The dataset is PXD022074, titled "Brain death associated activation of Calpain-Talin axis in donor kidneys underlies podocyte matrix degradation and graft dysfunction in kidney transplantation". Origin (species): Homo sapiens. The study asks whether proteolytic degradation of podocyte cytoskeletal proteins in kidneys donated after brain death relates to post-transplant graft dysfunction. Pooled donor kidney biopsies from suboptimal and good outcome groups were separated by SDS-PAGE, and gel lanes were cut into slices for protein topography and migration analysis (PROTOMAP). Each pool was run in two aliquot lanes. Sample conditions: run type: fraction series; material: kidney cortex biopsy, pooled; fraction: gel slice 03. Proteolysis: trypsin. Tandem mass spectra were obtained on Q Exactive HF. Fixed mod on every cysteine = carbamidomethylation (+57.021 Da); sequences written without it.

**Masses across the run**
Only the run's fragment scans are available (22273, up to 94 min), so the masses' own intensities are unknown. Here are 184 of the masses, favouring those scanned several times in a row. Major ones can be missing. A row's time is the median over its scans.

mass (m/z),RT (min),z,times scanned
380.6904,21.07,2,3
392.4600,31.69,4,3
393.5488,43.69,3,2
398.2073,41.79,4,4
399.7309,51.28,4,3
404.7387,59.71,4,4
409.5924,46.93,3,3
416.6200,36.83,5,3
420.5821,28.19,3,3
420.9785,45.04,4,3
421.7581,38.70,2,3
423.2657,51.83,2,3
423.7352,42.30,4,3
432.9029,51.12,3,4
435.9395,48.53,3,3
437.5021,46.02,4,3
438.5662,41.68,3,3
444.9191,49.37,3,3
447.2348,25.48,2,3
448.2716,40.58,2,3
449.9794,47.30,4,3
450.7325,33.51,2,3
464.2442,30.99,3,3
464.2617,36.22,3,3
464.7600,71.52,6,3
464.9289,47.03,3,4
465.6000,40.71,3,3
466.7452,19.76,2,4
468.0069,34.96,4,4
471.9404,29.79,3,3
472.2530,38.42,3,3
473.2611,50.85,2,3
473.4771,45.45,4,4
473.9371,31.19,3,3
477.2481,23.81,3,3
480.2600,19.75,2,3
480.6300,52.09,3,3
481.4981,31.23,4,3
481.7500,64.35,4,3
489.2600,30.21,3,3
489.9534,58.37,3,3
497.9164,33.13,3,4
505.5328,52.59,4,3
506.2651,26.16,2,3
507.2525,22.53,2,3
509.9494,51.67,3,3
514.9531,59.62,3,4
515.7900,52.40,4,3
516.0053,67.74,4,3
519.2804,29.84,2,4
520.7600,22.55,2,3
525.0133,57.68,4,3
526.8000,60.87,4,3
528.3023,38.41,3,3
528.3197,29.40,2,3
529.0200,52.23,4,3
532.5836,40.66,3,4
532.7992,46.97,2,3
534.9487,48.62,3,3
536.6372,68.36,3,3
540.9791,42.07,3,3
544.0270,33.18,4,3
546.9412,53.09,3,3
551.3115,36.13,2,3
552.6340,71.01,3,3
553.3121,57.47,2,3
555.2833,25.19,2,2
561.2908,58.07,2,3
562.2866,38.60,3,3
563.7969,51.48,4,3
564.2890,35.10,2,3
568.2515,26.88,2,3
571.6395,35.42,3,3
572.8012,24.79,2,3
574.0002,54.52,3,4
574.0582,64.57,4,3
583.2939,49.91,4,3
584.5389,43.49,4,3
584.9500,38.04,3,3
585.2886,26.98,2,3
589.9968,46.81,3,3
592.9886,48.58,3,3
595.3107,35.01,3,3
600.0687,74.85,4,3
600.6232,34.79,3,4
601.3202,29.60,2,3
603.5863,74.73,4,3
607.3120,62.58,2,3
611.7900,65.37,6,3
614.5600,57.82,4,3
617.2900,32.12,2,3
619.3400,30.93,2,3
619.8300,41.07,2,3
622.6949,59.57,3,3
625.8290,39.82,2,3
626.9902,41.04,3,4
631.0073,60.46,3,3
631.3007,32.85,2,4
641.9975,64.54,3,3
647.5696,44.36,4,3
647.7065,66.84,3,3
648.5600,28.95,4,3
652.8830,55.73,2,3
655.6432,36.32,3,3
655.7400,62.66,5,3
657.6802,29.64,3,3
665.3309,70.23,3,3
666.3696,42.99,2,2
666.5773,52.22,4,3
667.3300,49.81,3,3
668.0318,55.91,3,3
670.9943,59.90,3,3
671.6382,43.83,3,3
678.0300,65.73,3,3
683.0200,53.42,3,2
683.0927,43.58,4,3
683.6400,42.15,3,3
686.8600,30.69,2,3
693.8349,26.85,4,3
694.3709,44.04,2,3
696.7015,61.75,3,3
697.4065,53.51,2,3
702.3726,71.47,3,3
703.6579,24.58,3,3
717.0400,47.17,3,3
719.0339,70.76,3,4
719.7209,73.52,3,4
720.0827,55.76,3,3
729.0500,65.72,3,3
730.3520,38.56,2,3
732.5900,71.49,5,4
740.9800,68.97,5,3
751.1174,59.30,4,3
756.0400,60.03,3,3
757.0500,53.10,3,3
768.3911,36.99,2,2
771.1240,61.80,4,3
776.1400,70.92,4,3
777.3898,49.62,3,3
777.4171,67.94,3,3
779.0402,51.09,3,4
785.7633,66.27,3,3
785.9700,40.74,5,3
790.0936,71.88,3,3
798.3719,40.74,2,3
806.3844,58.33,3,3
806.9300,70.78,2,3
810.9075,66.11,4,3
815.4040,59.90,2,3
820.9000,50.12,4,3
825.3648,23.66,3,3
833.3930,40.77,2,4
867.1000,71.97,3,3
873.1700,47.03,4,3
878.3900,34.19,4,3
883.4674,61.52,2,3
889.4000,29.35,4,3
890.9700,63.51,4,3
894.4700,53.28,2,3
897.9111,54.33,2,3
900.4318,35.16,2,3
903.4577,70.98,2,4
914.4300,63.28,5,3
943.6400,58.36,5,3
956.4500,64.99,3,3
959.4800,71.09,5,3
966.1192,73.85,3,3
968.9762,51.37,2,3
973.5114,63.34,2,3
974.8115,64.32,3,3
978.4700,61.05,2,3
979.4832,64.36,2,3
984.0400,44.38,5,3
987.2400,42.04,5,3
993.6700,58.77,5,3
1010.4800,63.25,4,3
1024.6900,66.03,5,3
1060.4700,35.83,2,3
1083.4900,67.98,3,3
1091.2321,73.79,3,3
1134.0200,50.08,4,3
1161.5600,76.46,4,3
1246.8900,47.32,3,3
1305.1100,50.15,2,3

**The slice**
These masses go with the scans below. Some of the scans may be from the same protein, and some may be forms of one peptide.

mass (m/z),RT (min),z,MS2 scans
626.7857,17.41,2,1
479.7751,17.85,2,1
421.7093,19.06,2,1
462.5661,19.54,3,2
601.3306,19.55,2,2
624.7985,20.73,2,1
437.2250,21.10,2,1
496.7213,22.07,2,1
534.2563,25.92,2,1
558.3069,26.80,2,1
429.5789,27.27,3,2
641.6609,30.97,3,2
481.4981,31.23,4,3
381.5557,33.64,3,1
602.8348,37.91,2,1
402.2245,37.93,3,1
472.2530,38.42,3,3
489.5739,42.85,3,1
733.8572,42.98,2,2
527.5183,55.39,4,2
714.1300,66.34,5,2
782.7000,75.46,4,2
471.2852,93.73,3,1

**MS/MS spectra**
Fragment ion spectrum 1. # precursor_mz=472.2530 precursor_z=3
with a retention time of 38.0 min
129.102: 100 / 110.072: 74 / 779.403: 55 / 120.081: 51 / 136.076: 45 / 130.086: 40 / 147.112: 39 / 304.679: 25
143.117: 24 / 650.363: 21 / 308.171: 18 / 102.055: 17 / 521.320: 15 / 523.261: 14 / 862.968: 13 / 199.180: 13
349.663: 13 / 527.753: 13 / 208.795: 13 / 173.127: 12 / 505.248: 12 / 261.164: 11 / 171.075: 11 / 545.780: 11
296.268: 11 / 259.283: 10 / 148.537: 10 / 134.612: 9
Suggested sequence: GLHQSIEEFRAK
Confidence in the match: 99%
Source protein: Plectin (PLEC, Q15149)
Fragment ions: 102.055: Imm-E, 110.072: Imm-H, 120.081: Imm-F, 129.102: y1-H2O, 130.086: y1-NH3, 143.117: a2, 147.112: y1, 261.164: y4 2+, 308.171: b3, 505.248: b5-H2O, 521.320: y4, 523.261: b5, 545.780: y9-NH3 2+, 650.363: y5, 779.403: y6

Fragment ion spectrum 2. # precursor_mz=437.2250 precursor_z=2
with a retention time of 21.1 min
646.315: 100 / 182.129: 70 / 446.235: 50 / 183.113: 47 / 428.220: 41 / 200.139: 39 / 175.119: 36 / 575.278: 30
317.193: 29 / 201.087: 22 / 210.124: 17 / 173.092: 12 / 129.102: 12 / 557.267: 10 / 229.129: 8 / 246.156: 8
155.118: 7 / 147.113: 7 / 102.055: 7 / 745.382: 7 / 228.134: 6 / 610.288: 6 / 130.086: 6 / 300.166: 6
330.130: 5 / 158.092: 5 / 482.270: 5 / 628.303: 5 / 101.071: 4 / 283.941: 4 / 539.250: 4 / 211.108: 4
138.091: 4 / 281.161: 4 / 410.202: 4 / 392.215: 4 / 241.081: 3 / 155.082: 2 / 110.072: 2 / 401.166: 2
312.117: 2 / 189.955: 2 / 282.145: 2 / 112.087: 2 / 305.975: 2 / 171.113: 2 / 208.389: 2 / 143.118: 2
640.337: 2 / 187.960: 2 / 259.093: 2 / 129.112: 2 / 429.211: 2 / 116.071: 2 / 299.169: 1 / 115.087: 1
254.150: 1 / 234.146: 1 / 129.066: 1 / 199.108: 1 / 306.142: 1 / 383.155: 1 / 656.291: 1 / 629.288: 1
Suggested sequence: QVAEEAAR
Confidence in the match: 99%
Source protein: Plectin (PLEC, Q15149)
Fragment ions: 101.071: a1, 102.055: Imm-E, 112.087: Imm-R-NH3, 129.112: Imm-R, 143.118: internal VA-CO, 158.092: y1-NH3, 171.113: internal VA, 173.092: internal AE-CO, 175.119: y1, 200.139: a2, 201.087: internal AE, 210.124: b2-H2O, 211.108: b2-NH3, 228.134: b2, 229.129: y2-NH3, 241.081: internal EE-H2O, 246.156: y2, 259.093: internal EE, 281.161: b3-H2O, 282.145: b3-NH3, 299.169: b3, 300.166: y3-NH3, 312.117: internal AEE-H2O, 317.193: y3, 330.130: internal AEE, 401.166: internal AEEA, 410.202: b4-H2O, 429.211: y4-NH3, 446.235: y4, 539.250: b5-H2O, 575.278: y5, 610.288: b6-H2O, 629.288: y6-NH3, 646.315: y6, 745.382: y7

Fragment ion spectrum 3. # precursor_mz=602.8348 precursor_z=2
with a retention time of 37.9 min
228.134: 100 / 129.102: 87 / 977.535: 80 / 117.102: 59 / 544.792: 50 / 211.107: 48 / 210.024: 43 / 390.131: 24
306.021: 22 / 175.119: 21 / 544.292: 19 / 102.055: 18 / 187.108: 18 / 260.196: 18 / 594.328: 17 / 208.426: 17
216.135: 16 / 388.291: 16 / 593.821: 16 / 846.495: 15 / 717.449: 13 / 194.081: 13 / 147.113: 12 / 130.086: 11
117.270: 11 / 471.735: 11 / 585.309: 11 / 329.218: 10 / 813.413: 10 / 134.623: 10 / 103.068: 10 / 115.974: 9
Suggested sequence: VQMEELSKLK
Confidence in the match: 99%
Source protein: Plectin (PLEC, Q15149)
Fragment ions: 102.055: Imm-E, 129.102: y1-H2O, 130.086: y1-NH3, 147.113: y1, 211.107: b2-NH3, 216.135: internal SK, 228.134: b2, 260.196: y2, 329.218: internal LSK, 388.291: y3, 390.131: internal MEE, 544.292: y9-H2O 2+, 544.792: y9-NH3 2+, 593.821: precursor-H2O 2+, 594.328: precursor-H2O 2+ 13C, 717.449: y6, 846.495: y7, 977.535: y8

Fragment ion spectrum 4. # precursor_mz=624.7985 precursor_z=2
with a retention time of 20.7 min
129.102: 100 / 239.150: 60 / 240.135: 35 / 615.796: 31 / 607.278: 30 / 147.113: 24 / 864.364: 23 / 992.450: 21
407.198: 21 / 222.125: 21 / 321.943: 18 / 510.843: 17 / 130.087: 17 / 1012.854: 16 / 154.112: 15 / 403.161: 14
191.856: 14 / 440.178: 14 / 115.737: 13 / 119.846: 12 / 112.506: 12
Suggested sequence: QKQAADAEMEK
Confidence in the match: 99%
Source protein: Plectin (PLEC, Q15149)
Fragment ions: 129.102: y1-H2O, 130.087: y1-NH3, 147.113: y1, 239.150: b2-H2O, 240.135: b2-NH3, 407.198: y3, 607.278: y5, 615.796: precursor-H2O 2+, 992.450: y9

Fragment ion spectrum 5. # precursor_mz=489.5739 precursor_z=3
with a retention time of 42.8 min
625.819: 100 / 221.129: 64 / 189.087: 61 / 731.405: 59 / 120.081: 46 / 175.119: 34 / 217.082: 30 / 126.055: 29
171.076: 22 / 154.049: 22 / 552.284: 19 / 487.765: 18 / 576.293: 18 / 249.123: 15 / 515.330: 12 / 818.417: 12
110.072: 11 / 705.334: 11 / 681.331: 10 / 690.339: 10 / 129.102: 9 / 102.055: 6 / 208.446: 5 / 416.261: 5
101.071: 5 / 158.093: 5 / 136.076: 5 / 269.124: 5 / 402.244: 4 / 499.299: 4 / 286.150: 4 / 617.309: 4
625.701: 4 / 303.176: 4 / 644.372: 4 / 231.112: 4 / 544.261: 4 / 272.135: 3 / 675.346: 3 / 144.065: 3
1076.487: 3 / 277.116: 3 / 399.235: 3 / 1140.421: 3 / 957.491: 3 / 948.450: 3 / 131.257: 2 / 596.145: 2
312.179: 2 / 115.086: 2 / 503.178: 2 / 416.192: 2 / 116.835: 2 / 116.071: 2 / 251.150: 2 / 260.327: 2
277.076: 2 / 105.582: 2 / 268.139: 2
Suggested sequence: SEFERLECLQR
Confidence in the match: 99%
Source protein: Plectin (PLEC, Q15149)
Fragment ions: 101.071: Imm-Q, 102.055: Imm-E, 120.081: Imm-F, 158.093: y1-NH3, 175.119: y1, 189.087: a2, 217.082: b2, 249.123: internal EF-CO, 277.116: internal EF, 286.150: y2-NH3, 303.176: y2, 399.235: y3-NH3, 416.261: y3, 487.765: y7 2+, 552.284: y8 2+, 576.293: y4, 617.309: y9-NH3 2+, 625.819: y9 2+, 681.331: y10-H2O 2+, 690.339: y10 2+, 705.334: y5, 818.417: y6, 957.491: y7-NH3

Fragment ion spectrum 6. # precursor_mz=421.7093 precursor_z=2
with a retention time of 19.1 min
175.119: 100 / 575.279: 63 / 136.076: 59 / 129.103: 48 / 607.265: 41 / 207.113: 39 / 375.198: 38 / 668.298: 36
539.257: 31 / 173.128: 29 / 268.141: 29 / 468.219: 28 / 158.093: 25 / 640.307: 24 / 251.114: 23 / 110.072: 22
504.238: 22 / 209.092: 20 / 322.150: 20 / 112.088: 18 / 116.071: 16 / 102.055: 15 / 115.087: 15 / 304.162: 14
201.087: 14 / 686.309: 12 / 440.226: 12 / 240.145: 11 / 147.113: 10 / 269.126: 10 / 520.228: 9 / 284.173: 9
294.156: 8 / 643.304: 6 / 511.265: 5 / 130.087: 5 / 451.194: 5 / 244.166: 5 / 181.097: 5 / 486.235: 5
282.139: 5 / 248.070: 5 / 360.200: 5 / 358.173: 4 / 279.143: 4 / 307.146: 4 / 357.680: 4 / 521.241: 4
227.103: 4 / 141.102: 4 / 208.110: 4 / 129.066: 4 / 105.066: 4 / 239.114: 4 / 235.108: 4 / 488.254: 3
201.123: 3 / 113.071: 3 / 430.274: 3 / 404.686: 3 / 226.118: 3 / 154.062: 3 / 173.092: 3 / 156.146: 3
Suggested sequence: [Gln->pyro-Glu]-QRAEAER
Confidence in the match: 99%
Source protein: Plectin (PLEC, Q15149) (or a close relative)
Fragment ions: 102.055: Imm-E, 112.088: Imm-R-NH3, 158.093: y1-NH3, 173.092: internal AE-CO, 175.119: y1, 201.087: internal AE, 240.145: a2, 251.114: b2-NH3, 268.141: b2, 304.162: y2, 322.150: b3-NH3, 357.680: y6-NH3 2+, 358.173: y3-NH3, 375.198: y3, 440.226: a4, 451.194: b4-NH3, 468.219: b4, 486.235: y4-H2O, 504.238: y4, 511.265: a5, 521.241: b5-H2O, 539.257: b5, 575.279: y5, 640.307: a6, 668.298: b6

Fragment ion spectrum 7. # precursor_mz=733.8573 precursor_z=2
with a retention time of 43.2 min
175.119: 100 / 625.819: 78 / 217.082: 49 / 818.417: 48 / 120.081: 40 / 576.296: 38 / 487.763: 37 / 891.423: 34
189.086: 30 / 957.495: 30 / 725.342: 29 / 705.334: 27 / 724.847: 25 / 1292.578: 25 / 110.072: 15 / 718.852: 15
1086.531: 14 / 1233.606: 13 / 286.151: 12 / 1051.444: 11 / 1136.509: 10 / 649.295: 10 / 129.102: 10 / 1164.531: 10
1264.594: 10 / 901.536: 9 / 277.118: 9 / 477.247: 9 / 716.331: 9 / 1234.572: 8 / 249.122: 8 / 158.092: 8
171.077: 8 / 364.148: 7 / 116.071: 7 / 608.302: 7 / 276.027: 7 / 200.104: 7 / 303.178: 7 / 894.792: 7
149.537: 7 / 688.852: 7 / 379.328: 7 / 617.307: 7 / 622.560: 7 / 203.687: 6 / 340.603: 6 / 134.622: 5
Same neutral mass as scan 5, in a different charge state and at about the same time. Shared peaks include scan 5's b2, y1, y2, y4, y5, y6, y7 2+ and y9 2+.
Suggested sequence: SEFERLECLQR
Confidence in the match: 99%
Source protein: Plectin (PLEC, Q15149)
Fragment ions: 120.081: Imm-F, 158.092: y1-NH3, 175.119: y1, 189.086: a2, 217.082: b2, 249.122: internal EF-CO, 277.118: internal EF, 286.151: y2-NH3, 303.178: y2, 364.148: b3, 487.763: y7 2+, 576.296: y4, 617.307: y9-NH3 2+, 625.819: y9 2+, 649.295: b5, 705.334: y5, 724.847: precursor-H2O 2+, 725.342: precursor-NH3 2+, 818.417: y6, 891.423: b7, 957.495: y7-NH3, 1051.444: b8, 1086.531: y8-NH3, 1164.531: b9, 1233.606: y9-NH3, 1264.594: a10, 1292.578: b10

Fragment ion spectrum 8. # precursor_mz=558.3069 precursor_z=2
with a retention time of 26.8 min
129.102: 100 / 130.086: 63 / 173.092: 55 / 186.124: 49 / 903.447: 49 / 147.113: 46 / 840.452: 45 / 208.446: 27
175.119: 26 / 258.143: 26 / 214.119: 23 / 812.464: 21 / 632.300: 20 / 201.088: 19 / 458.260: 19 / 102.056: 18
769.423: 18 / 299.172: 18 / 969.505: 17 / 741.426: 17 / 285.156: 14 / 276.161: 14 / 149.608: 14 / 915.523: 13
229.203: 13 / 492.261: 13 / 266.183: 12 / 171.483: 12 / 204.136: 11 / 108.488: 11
Suggested sequence: AEAERVLAEK
Confidence in the match: 90%
Source protein: Plectin (PLEC, Q15149)
Fragment ions: 102.056: Imm-E, 129.102: y1-H2O, 130.086: y1-NH3, 147.113: y1, 173.092: a2, 201.088: b2, 258.143: y2-H2O, 458.260: y8 2+, 741.426: a7, 769.423: b7, 812.464: a8, 840.452: b8, 915.523: y8, 969.505: b9

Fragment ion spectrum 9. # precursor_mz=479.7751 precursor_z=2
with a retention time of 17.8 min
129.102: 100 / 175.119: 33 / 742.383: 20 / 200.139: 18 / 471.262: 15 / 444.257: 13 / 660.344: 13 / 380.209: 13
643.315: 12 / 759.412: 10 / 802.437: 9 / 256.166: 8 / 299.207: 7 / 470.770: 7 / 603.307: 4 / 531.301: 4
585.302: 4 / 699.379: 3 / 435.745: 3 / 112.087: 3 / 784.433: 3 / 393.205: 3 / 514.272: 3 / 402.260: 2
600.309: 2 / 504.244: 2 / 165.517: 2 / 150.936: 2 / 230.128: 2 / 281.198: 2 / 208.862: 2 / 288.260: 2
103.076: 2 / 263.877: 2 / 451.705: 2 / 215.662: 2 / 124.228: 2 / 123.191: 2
Suggested sequence: AKVEEARR
Confidence in the match: 99%
Source protein: Plectin (PLEC, Q15149)
Fragment ions: 112.087: Imm-R-NH3, 175.119: y1, 200.139: b2, 281.198: b3-H2O, 299.207: b3, 380.209: y6 2+, 402.260: y3, 435.745: y7-NH3 2+, 444.257: y7 2+, 470.770: precursor-H2O 2+, 471.262: precursor-NH3 2+, 514.272: y4-NH3, 531.301: y4, 643.315: y5-NH3, 660.344: y5, 742.383: y6-NH3, 759.412: y6, 784.433: b7

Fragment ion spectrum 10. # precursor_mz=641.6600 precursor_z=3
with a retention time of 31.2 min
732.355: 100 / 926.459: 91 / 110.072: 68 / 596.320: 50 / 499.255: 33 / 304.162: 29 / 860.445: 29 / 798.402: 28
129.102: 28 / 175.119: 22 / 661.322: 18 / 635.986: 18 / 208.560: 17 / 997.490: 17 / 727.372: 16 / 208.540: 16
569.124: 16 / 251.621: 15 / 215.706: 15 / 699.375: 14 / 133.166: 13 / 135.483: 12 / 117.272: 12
Suggested sequence: RLEEQAAQHKADIEER
Confidence in the match: 99%
Source protein: Plectin (PLEC, Q15149)
Fragment ions: 110.072: Imm-H, 175.119: y1, 304.162: y2, 499.255: y8 2+, 596.320: b10 2+, 635.986: precursor-NH3 3+, 661.322: y5, 699.375: a6, 727.372: b6, 732.355: y6, 798.402: b7, 860.445: y7, 926.459: b8, 997.490: y8

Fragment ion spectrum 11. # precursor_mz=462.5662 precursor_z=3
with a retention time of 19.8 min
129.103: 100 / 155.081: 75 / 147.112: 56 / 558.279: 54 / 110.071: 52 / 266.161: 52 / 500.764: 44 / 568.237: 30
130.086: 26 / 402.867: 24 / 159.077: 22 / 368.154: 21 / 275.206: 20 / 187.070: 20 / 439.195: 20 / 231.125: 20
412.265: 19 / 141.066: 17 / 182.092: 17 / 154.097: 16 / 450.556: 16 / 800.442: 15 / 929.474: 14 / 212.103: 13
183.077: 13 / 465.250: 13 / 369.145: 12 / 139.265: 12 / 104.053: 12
Suggested sequence: QAADAEMEKHKK
Confidence in the match: 99%
Source protein: Plectin (PLEC, Q15149)
Fragment ions: 104.053: Imm-M, 110.071: Imm-H, 129.103: y1-H2O, 130.086: y1-NH3, 147.112: y1, 159.077: internal AD-CO, 182.092: b2-H2O, 183.077: b2-NH3, 187.070: internal AD, 266.161: internal KH, 275.206: y2, 368.154: b4-H2O, 412.265: y3, 439.195: b5-H2O, 465.250: y7 2+, 500.764: y8 2+, 558.279: y9 2+, 568.237: b6-H2O, 800.442: y6

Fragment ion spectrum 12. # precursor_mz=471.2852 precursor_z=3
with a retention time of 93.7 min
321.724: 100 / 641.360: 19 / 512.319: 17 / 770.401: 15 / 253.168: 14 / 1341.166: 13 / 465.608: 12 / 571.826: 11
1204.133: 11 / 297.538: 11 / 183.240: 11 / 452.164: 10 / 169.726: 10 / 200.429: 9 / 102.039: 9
Suggested sequence: LRIEEEIRVVR
Confidence in the match: 90%
Source protein: Plectin (PLEC, Q15149)
Fragment ions: 253.168: b2-NH3, 321.724: y5 2+, 465.608: precursor-NH3 3+, 512.319: b4, 571.826: y9 2+, 641.360: b5, 770.401: b6

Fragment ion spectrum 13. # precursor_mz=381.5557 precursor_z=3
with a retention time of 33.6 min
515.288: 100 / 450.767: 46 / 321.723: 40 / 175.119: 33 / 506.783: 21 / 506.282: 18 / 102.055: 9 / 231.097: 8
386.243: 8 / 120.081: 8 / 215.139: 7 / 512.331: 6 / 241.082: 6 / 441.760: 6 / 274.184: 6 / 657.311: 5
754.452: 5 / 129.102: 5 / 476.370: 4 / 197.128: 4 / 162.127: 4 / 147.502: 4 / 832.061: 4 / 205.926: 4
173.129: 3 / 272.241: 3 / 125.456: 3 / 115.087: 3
Suggested sequence: IEEEIRVVR
Confidence in the match: 99%
Source protein: Plectin (PLEC, Q15149)
Fragment ions: 102.055: Imm-E, 175.119: y1, 215.139: a2, 274.184: y2, 321.723: y5 2+, 386.243: y6 2+, 441.760: y7-H2O 2+, 450.767: y7 2+, 506.282: y8-H2O 2+, 506.783: y8-H2O 2+ 13C, 512.331: y4-NH3, 515.288: y8 2+, 754.452: y6-NH3

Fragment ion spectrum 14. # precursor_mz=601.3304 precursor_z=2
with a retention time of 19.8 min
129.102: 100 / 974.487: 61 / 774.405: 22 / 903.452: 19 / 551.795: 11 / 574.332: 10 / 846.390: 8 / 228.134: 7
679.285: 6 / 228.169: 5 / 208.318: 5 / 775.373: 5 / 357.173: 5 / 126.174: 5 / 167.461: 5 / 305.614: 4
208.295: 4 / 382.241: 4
Suggested sequence: VKAEAEAAREK
Confidence in the match: 99%
Source protein: Plectin (PLEC, Q15149)
Fragment ions: 129.102: y1-H2O, 228.169: b2, 551.795: y10 2+, 574.332: y5, 774.405: y7, 903.452: y8, 974.487: y9

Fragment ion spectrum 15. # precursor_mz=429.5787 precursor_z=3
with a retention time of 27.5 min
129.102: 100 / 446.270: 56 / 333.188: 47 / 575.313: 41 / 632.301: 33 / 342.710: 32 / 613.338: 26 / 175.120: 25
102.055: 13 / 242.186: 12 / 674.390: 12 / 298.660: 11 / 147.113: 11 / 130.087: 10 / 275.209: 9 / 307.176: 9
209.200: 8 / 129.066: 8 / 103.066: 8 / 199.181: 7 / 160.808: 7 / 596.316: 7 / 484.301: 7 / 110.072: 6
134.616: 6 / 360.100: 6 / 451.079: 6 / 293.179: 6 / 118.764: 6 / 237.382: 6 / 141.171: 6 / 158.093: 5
Suggested sequence: KRQAEVELASR
Confidence in the match: 99%
Source protein: Plectin (PLEC, Q15149)
Fragment ions: 102.055: Imm-E, 158.093: y1-NH3, 175.120: y1, 298.660: b5-NH3 2+, 307.176: b5 2+, 333.188: y3, 446.270: y4, 484.301: b4, 575.313: y5, 596.316: b5-NH3, 613.338: b5, 674.390: y6

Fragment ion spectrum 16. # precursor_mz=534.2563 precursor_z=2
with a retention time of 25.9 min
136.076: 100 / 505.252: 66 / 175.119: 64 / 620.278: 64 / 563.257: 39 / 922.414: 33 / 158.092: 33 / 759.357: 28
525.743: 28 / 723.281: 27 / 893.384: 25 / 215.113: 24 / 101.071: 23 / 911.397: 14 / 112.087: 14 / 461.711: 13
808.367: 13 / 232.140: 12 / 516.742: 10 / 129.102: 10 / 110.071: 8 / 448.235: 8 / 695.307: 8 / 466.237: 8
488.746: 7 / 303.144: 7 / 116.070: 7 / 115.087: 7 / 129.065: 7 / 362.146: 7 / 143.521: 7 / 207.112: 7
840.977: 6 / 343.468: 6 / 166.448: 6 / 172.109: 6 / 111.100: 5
Suggested sequence: GAYRDCLGR
Confidence in the match: 99%
Source protein: Plectin (PLEC, Q15149)
Fragment ions: 101.071: a2, 112.087: Imm-R-NH3, 129.065: b2, 136.076: Imm-Y, 158.092: y1-NH3, 175.119: y1, 215.113: y2-NH3, 232.140: y2, 362.146: b6 2+, 448.235: b4, 461.711: y7-NH3 2+, 505.252: y4, 525.743: precursor-NH3 2+, 563.257: b5, 620.278: y5, 723.281: b6, 759.357: y6-NH3, 893.384: b8, 922.414: y7-NH3

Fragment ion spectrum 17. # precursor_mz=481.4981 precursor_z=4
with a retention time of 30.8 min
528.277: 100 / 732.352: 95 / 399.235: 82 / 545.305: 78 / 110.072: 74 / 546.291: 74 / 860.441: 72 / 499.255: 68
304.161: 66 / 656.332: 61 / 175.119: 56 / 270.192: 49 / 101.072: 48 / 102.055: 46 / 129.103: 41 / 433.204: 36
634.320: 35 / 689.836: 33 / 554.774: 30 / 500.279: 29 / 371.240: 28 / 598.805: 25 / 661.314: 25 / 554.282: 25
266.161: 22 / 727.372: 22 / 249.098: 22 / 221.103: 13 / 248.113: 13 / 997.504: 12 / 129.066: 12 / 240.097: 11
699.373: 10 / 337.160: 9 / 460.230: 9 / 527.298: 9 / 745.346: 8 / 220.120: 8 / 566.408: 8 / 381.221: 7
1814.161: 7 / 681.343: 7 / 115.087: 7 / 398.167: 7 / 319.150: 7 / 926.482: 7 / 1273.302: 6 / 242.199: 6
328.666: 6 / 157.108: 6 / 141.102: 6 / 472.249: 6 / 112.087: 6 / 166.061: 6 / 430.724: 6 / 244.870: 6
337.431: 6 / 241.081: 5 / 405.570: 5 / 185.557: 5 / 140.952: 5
The same neutral mass as scan 10, at another charge and at about the same time. Shared peaks include scan 10's b6, y1, y2, y5, y6, y7, y8 and y8 2+.
Suggested sequence: RLEEQAAQHKADIEER
Confidence in the match: 99%
Source protein: Plectin (PLEC, Q15149)
Fragment ions: 101.072: Imm-Q, 102.055: Imm-E, 110.072: Imm-H, 112.087: Imm-R-NH3, 157.108: y1-H2O, 175.119: y1, 242.199: a2, 266.161: internal HK, 270.192: b2, 304.161: y2, 337.160: internal AQH, 371.240: a3, 381.221: b3-H2O, 399.235: b3, 430.724: y7 2+, 433.204: y3, 499.255: y8 2+, 500.279: a4, 528.277: b4, 546.291: y4, 554.282: y9-H2O 2+, 554.774: y9-NH3 2+, 598.805: y10 2+, 634.320: y11 2+, 656.332: b5, 661.314: y5, 689.836: y12-NH3 2+, 699.373: a6, 727.372: b6, 732.352: y6, 860.441: y7, 997.504: y8

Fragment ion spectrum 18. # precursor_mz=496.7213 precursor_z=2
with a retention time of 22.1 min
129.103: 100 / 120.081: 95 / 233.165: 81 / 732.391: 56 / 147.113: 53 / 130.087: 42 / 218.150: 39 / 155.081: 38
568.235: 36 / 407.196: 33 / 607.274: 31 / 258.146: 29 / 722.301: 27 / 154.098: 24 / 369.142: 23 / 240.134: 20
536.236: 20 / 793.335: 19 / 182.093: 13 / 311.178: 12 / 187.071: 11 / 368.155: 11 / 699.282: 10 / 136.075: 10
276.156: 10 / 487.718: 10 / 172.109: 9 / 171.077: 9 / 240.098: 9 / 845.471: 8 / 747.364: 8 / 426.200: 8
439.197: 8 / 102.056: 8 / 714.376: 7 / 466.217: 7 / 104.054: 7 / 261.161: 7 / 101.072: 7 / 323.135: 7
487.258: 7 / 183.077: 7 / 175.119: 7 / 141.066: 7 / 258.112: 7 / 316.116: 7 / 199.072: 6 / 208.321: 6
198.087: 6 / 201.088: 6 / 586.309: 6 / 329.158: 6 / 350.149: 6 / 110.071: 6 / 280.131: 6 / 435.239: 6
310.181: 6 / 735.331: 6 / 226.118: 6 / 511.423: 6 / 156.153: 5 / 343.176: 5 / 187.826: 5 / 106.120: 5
Relative to scan 4, the neutral mass is about 256.15 Da lighter. The peaks in common include scan 4's y1, y3 and y5.
Suggested sequence: QAADAEMEK
Confidence in the match: 99%
Source protein: Plectin (PLEC, Q15149)
Fragment ions: 101.072: a1, 102.056: Imm-E, 104.054: Imm-M, 129.103: y1-H2O, 130.087: y1-NH3, 147.113: y1, 172.109: a2, 182.093: b2-H2O, 183.077: b2-NH3, 258.146: y2-H2O, 276.156: y2, 316.116: internal DAE, 368.155: b4-H2O, 369.142: b4-NH3, 407.196: y3, 439.197: b5-H2O, 487.718: precursor-H2O 2+, 536.236: y4, 568.235: b6-H2O, 607.274: y5, 699.282: b7-H2O, 722.301: y6, 793.335: y7

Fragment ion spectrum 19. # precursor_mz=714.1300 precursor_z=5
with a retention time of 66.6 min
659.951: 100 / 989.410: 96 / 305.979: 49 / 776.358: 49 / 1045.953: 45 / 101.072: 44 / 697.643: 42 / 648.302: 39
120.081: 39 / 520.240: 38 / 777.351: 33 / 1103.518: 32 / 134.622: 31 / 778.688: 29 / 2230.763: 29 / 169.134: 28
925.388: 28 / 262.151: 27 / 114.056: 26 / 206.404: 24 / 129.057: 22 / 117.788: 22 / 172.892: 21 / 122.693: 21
Suggested sequence: LMAEREYGSCSHHYQQLLQSLEQGAQEESR with an M+2 precursor
Confidence in the match: 50%
Close rivals: LMAEREYGSCSHHYQQLLQ[Deamidated]SLEQGAQEESR with an M+1 precursor (prob. 5%)
Source protein: Plectin (PLEC, Q15149), if the peptide is right
Fragment ions (first sequence): 101.072: Imm-Q, 262.151: y2, 520.240: y4, 648.302: y5, 659.951: b16 3+, 697.643: b17 3+, 776.358: y7, 925.388: b15 2+, 989.410: b16 2+, 1045.953: b17 2+

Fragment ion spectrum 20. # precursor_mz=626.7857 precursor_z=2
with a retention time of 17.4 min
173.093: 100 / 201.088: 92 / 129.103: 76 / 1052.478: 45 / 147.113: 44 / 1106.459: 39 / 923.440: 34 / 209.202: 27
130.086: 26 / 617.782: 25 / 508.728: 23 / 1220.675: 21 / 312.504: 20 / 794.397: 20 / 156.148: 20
Suggested sequence: AEEESRSTSEK
Confidence in the match: 90%
Source protein: Plectin (PLEC, Q15149)
Fragment ions: 129.103: y1-H2O, 130.086: y1-NH3, 147.113: y1, 173.093: a2, 201.088: b2, 617.782: precursor-H2O 2+, 794.397: y7, 923.440: y8, 1052.478: y9, 1106.459: b10

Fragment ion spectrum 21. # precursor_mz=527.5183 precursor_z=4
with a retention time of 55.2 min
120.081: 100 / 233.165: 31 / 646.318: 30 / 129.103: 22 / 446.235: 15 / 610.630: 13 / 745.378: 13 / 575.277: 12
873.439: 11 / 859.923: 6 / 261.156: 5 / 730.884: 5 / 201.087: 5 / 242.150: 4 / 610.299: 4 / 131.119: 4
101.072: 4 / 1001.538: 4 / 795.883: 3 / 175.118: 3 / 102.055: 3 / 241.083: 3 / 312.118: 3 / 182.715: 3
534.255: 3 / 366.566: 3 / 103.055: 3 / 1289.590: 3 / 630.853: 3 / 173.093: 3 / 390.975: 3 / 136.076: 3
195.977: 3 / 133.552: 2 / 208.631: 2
Compared with scan 2, this peptide measures about 1233.61 Da heavier. The peaks in common include scan 2's y1, y4, y5, y6 and y7.
Suggested sequence: FLQEEAEKMKQVAEEAAR
Confidence in the match: 99%
Source protein: Plectin (PLEC, Q15149)
Fragment ions: 101.072: Imm-Q, 102.055: Imm-E, 120.081: Imm-F, 173.093: internal EA-CO, 175.118: y1, 201.087: internal EA, 233.165: a2, 242.150: internal LQ, 261.156: b2, 446.235: y4, 575.277: y5, 646.318: y6, 730.884: y13 2+, 745.378: y7, 859.923: y15 2+, 873.439: y8, 1001.538: y9

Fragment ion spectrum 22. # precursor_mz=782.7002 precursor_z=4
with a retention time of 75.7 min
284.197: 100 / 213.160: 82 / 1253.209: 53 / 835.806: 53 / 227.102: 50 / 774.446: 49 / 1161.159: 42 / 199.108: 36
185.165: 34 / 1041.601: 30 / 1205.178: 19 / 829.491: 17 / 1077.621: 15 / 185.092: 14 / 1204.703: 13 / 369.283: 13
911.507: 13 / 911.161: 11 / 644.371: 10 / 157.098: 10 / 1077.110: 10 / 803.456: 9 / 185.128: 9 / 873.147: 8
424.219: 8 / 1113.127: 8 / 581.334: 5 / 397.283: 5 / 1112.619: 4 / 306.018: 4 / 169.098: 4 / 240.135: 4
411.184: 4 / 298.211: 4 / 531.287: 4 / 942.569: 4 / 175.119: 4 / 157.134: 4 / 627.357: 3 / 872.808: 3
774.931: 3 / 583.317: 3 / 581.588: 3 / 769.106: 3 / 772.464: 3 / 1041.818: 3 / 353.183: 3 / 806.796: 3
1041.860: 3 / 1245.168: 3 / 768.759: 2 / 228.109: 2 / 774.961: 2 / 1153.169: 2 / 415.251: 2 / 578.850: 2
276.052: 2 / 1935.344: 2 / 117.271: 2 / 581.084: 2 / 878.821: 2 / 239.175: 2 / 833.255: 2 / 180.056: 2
Suggested sequence: VLALPEPSPAAPTLRSELELTLGKLEQVR
Confidence in the match: 99%
Source protein: Plectin (PLEC, Q15149)
Fragment ions: 157.098: internal PS-CO, 157.134: internal LA-CO, 169.098: internal PA, 175.119: y1, 185.092: internal PS, 185.128: internal LA, 185.165: a2, 199.108: internal PT, 213.160: b2, 227.102: internal PE, 240.135: internal PAA, 284.197: b3, 298.211: internal LAL, 353.183: internal PSPA, 369.283: a4, 397.283: b4, 411.184: internal PEPS, 415.251: y7 2+, 424.219: internal PSPAA, 531.287: y4, 578.850: y10 2+, 627.357: y5-NH3, 644.371: y5, 772.464: y6, 774.446: y21 3+, 803.456: y22 3+, 829.491: y7, 835.806: y23 3+, 878.821: y24 3+, 911.161: y25 3+, 942.569: y8, 1041.601: y18 2+, 1077.110: y19 2+, 1077.621: y19 2+ 13C, 1112.619: y20 2+, 1113.127: y20 2+ 13C, 1161.159: y21 2+, 1204.703: y22 2+, 1253.209: y23 2+

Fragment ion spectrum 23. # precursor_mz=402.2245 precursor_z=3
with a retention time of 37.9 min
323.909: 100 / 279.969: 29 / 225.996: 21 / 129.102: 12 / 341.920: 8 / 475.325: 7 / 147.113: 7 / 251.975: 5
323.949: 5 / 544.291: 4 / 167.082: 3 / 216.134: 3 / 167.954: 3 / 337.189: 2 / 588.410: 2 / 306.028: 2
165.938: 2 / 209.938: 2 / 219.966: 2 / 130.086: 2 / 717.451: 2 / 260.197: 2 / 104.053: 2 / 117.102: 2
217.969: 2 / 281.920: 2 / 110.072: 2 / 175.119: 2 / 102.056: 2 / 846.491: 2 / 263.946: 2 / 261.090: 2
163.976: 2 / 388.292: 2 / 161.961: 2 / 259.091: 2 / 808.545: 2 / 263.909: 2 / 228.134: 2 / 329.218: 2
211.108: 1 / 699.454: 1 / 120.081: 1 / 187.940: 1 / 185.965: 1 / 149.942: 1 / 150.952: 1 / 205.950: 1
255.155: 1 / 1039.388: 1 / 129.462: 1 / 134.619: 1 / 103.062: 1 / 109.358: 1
The same neutral mass as scan 3, at another charge and at about the same time. The peaks in common include scan 3's b2, y1, y2, y3, y6 and y7.
Suggested sequence: VQMEELSKLK
Confidence in the match: 90%
Source protein: Plectin (PLEC, Q15149)
Fragment ions: 102.056: Imm-E, 104.053: Imm-M, 129.102: y1-H2O, 130.086: y1-NH3, 147.113: y1, 211.108: b2-NH3, 228.134: b2, 260.197: y2, 388.292: y3, 475.325: y4, 544.291: y9-H2O 2+, 588.410: y5, 717.451: y6, 846.491: y7

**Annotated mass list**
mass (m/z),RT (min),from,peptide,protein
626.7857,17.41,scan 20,AEEESRSTSEK,PLEC
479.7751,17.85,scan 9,AKVEEARR,PLEC
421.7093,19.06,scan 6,[Gln->pyro-Glu]-QRAEAER,PLEC (or a close relative)
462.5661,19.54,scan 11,QAADAEMEKHKK,PLEC
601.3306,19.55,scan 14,VKAEAEAAREK,PLEC
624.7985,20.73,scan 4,QKQAADAEMEK,PLEC
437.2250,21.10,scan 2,QVAEEAAR,PLEC
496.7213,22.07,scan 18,QAADAEMEK,PLEC
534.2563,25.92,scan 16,GAYRDCLGR,PLEC
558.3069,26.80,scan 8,AEAERVLAEK,PLEC
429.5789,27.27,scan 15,KRQAEVELASR,PLEC
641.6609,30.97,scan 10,RLEEQAAQHKADIEER,PLEC
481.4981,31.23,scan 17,RLEEQAAQHKADIEER,PLEC
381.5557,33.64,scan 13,IEEEIRVVR,PLEC
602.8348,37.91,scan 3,VQMEELSKLK,PLEC
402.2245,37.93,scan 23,VQMEELSKLK,PLEC
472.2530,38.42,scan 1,GLHQSIEEFRAK,PLEC
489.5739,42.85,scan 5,SEFERLECLQR,PLEC
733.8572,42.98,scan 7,SEFERLECLQR,PLEC
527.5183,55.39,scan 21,FLQEEAEKMKQVAEEAAR,PLEC
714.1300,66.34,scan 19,LMAEREYGSCSHHYQQLLQSLEQGAQEESR with an M+2 precursor (only a guess),"PLEC, if the peptide is right"
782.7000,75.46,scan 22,VLALPEPSPAAPTLRSELELTLGKLEQVR,PLEC
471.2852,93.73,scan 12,LRIEEEIRVVR,PLEC

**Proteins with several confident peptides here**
- Scans 1, 2, 3, 4, 5, 6, 7, 8, 9, 10, 11, 12, 13, 14, 15, 16, 17, 18, 20, 21, 22 and 23: 19 peptides of Plectin (PLEC, Q15149). These scans cover residues 523-533, 697-708, 725-733, 1187-1215, 1585-1595, 1647-1668, 1911-1921, 1964-1975, 2016-2031, 2153-2160, 2296-2309, 2372-2381 and 2402-2419 of its 4684 residues. 1 of the peptides could also come from a close relative. Scan 19 may belong here too.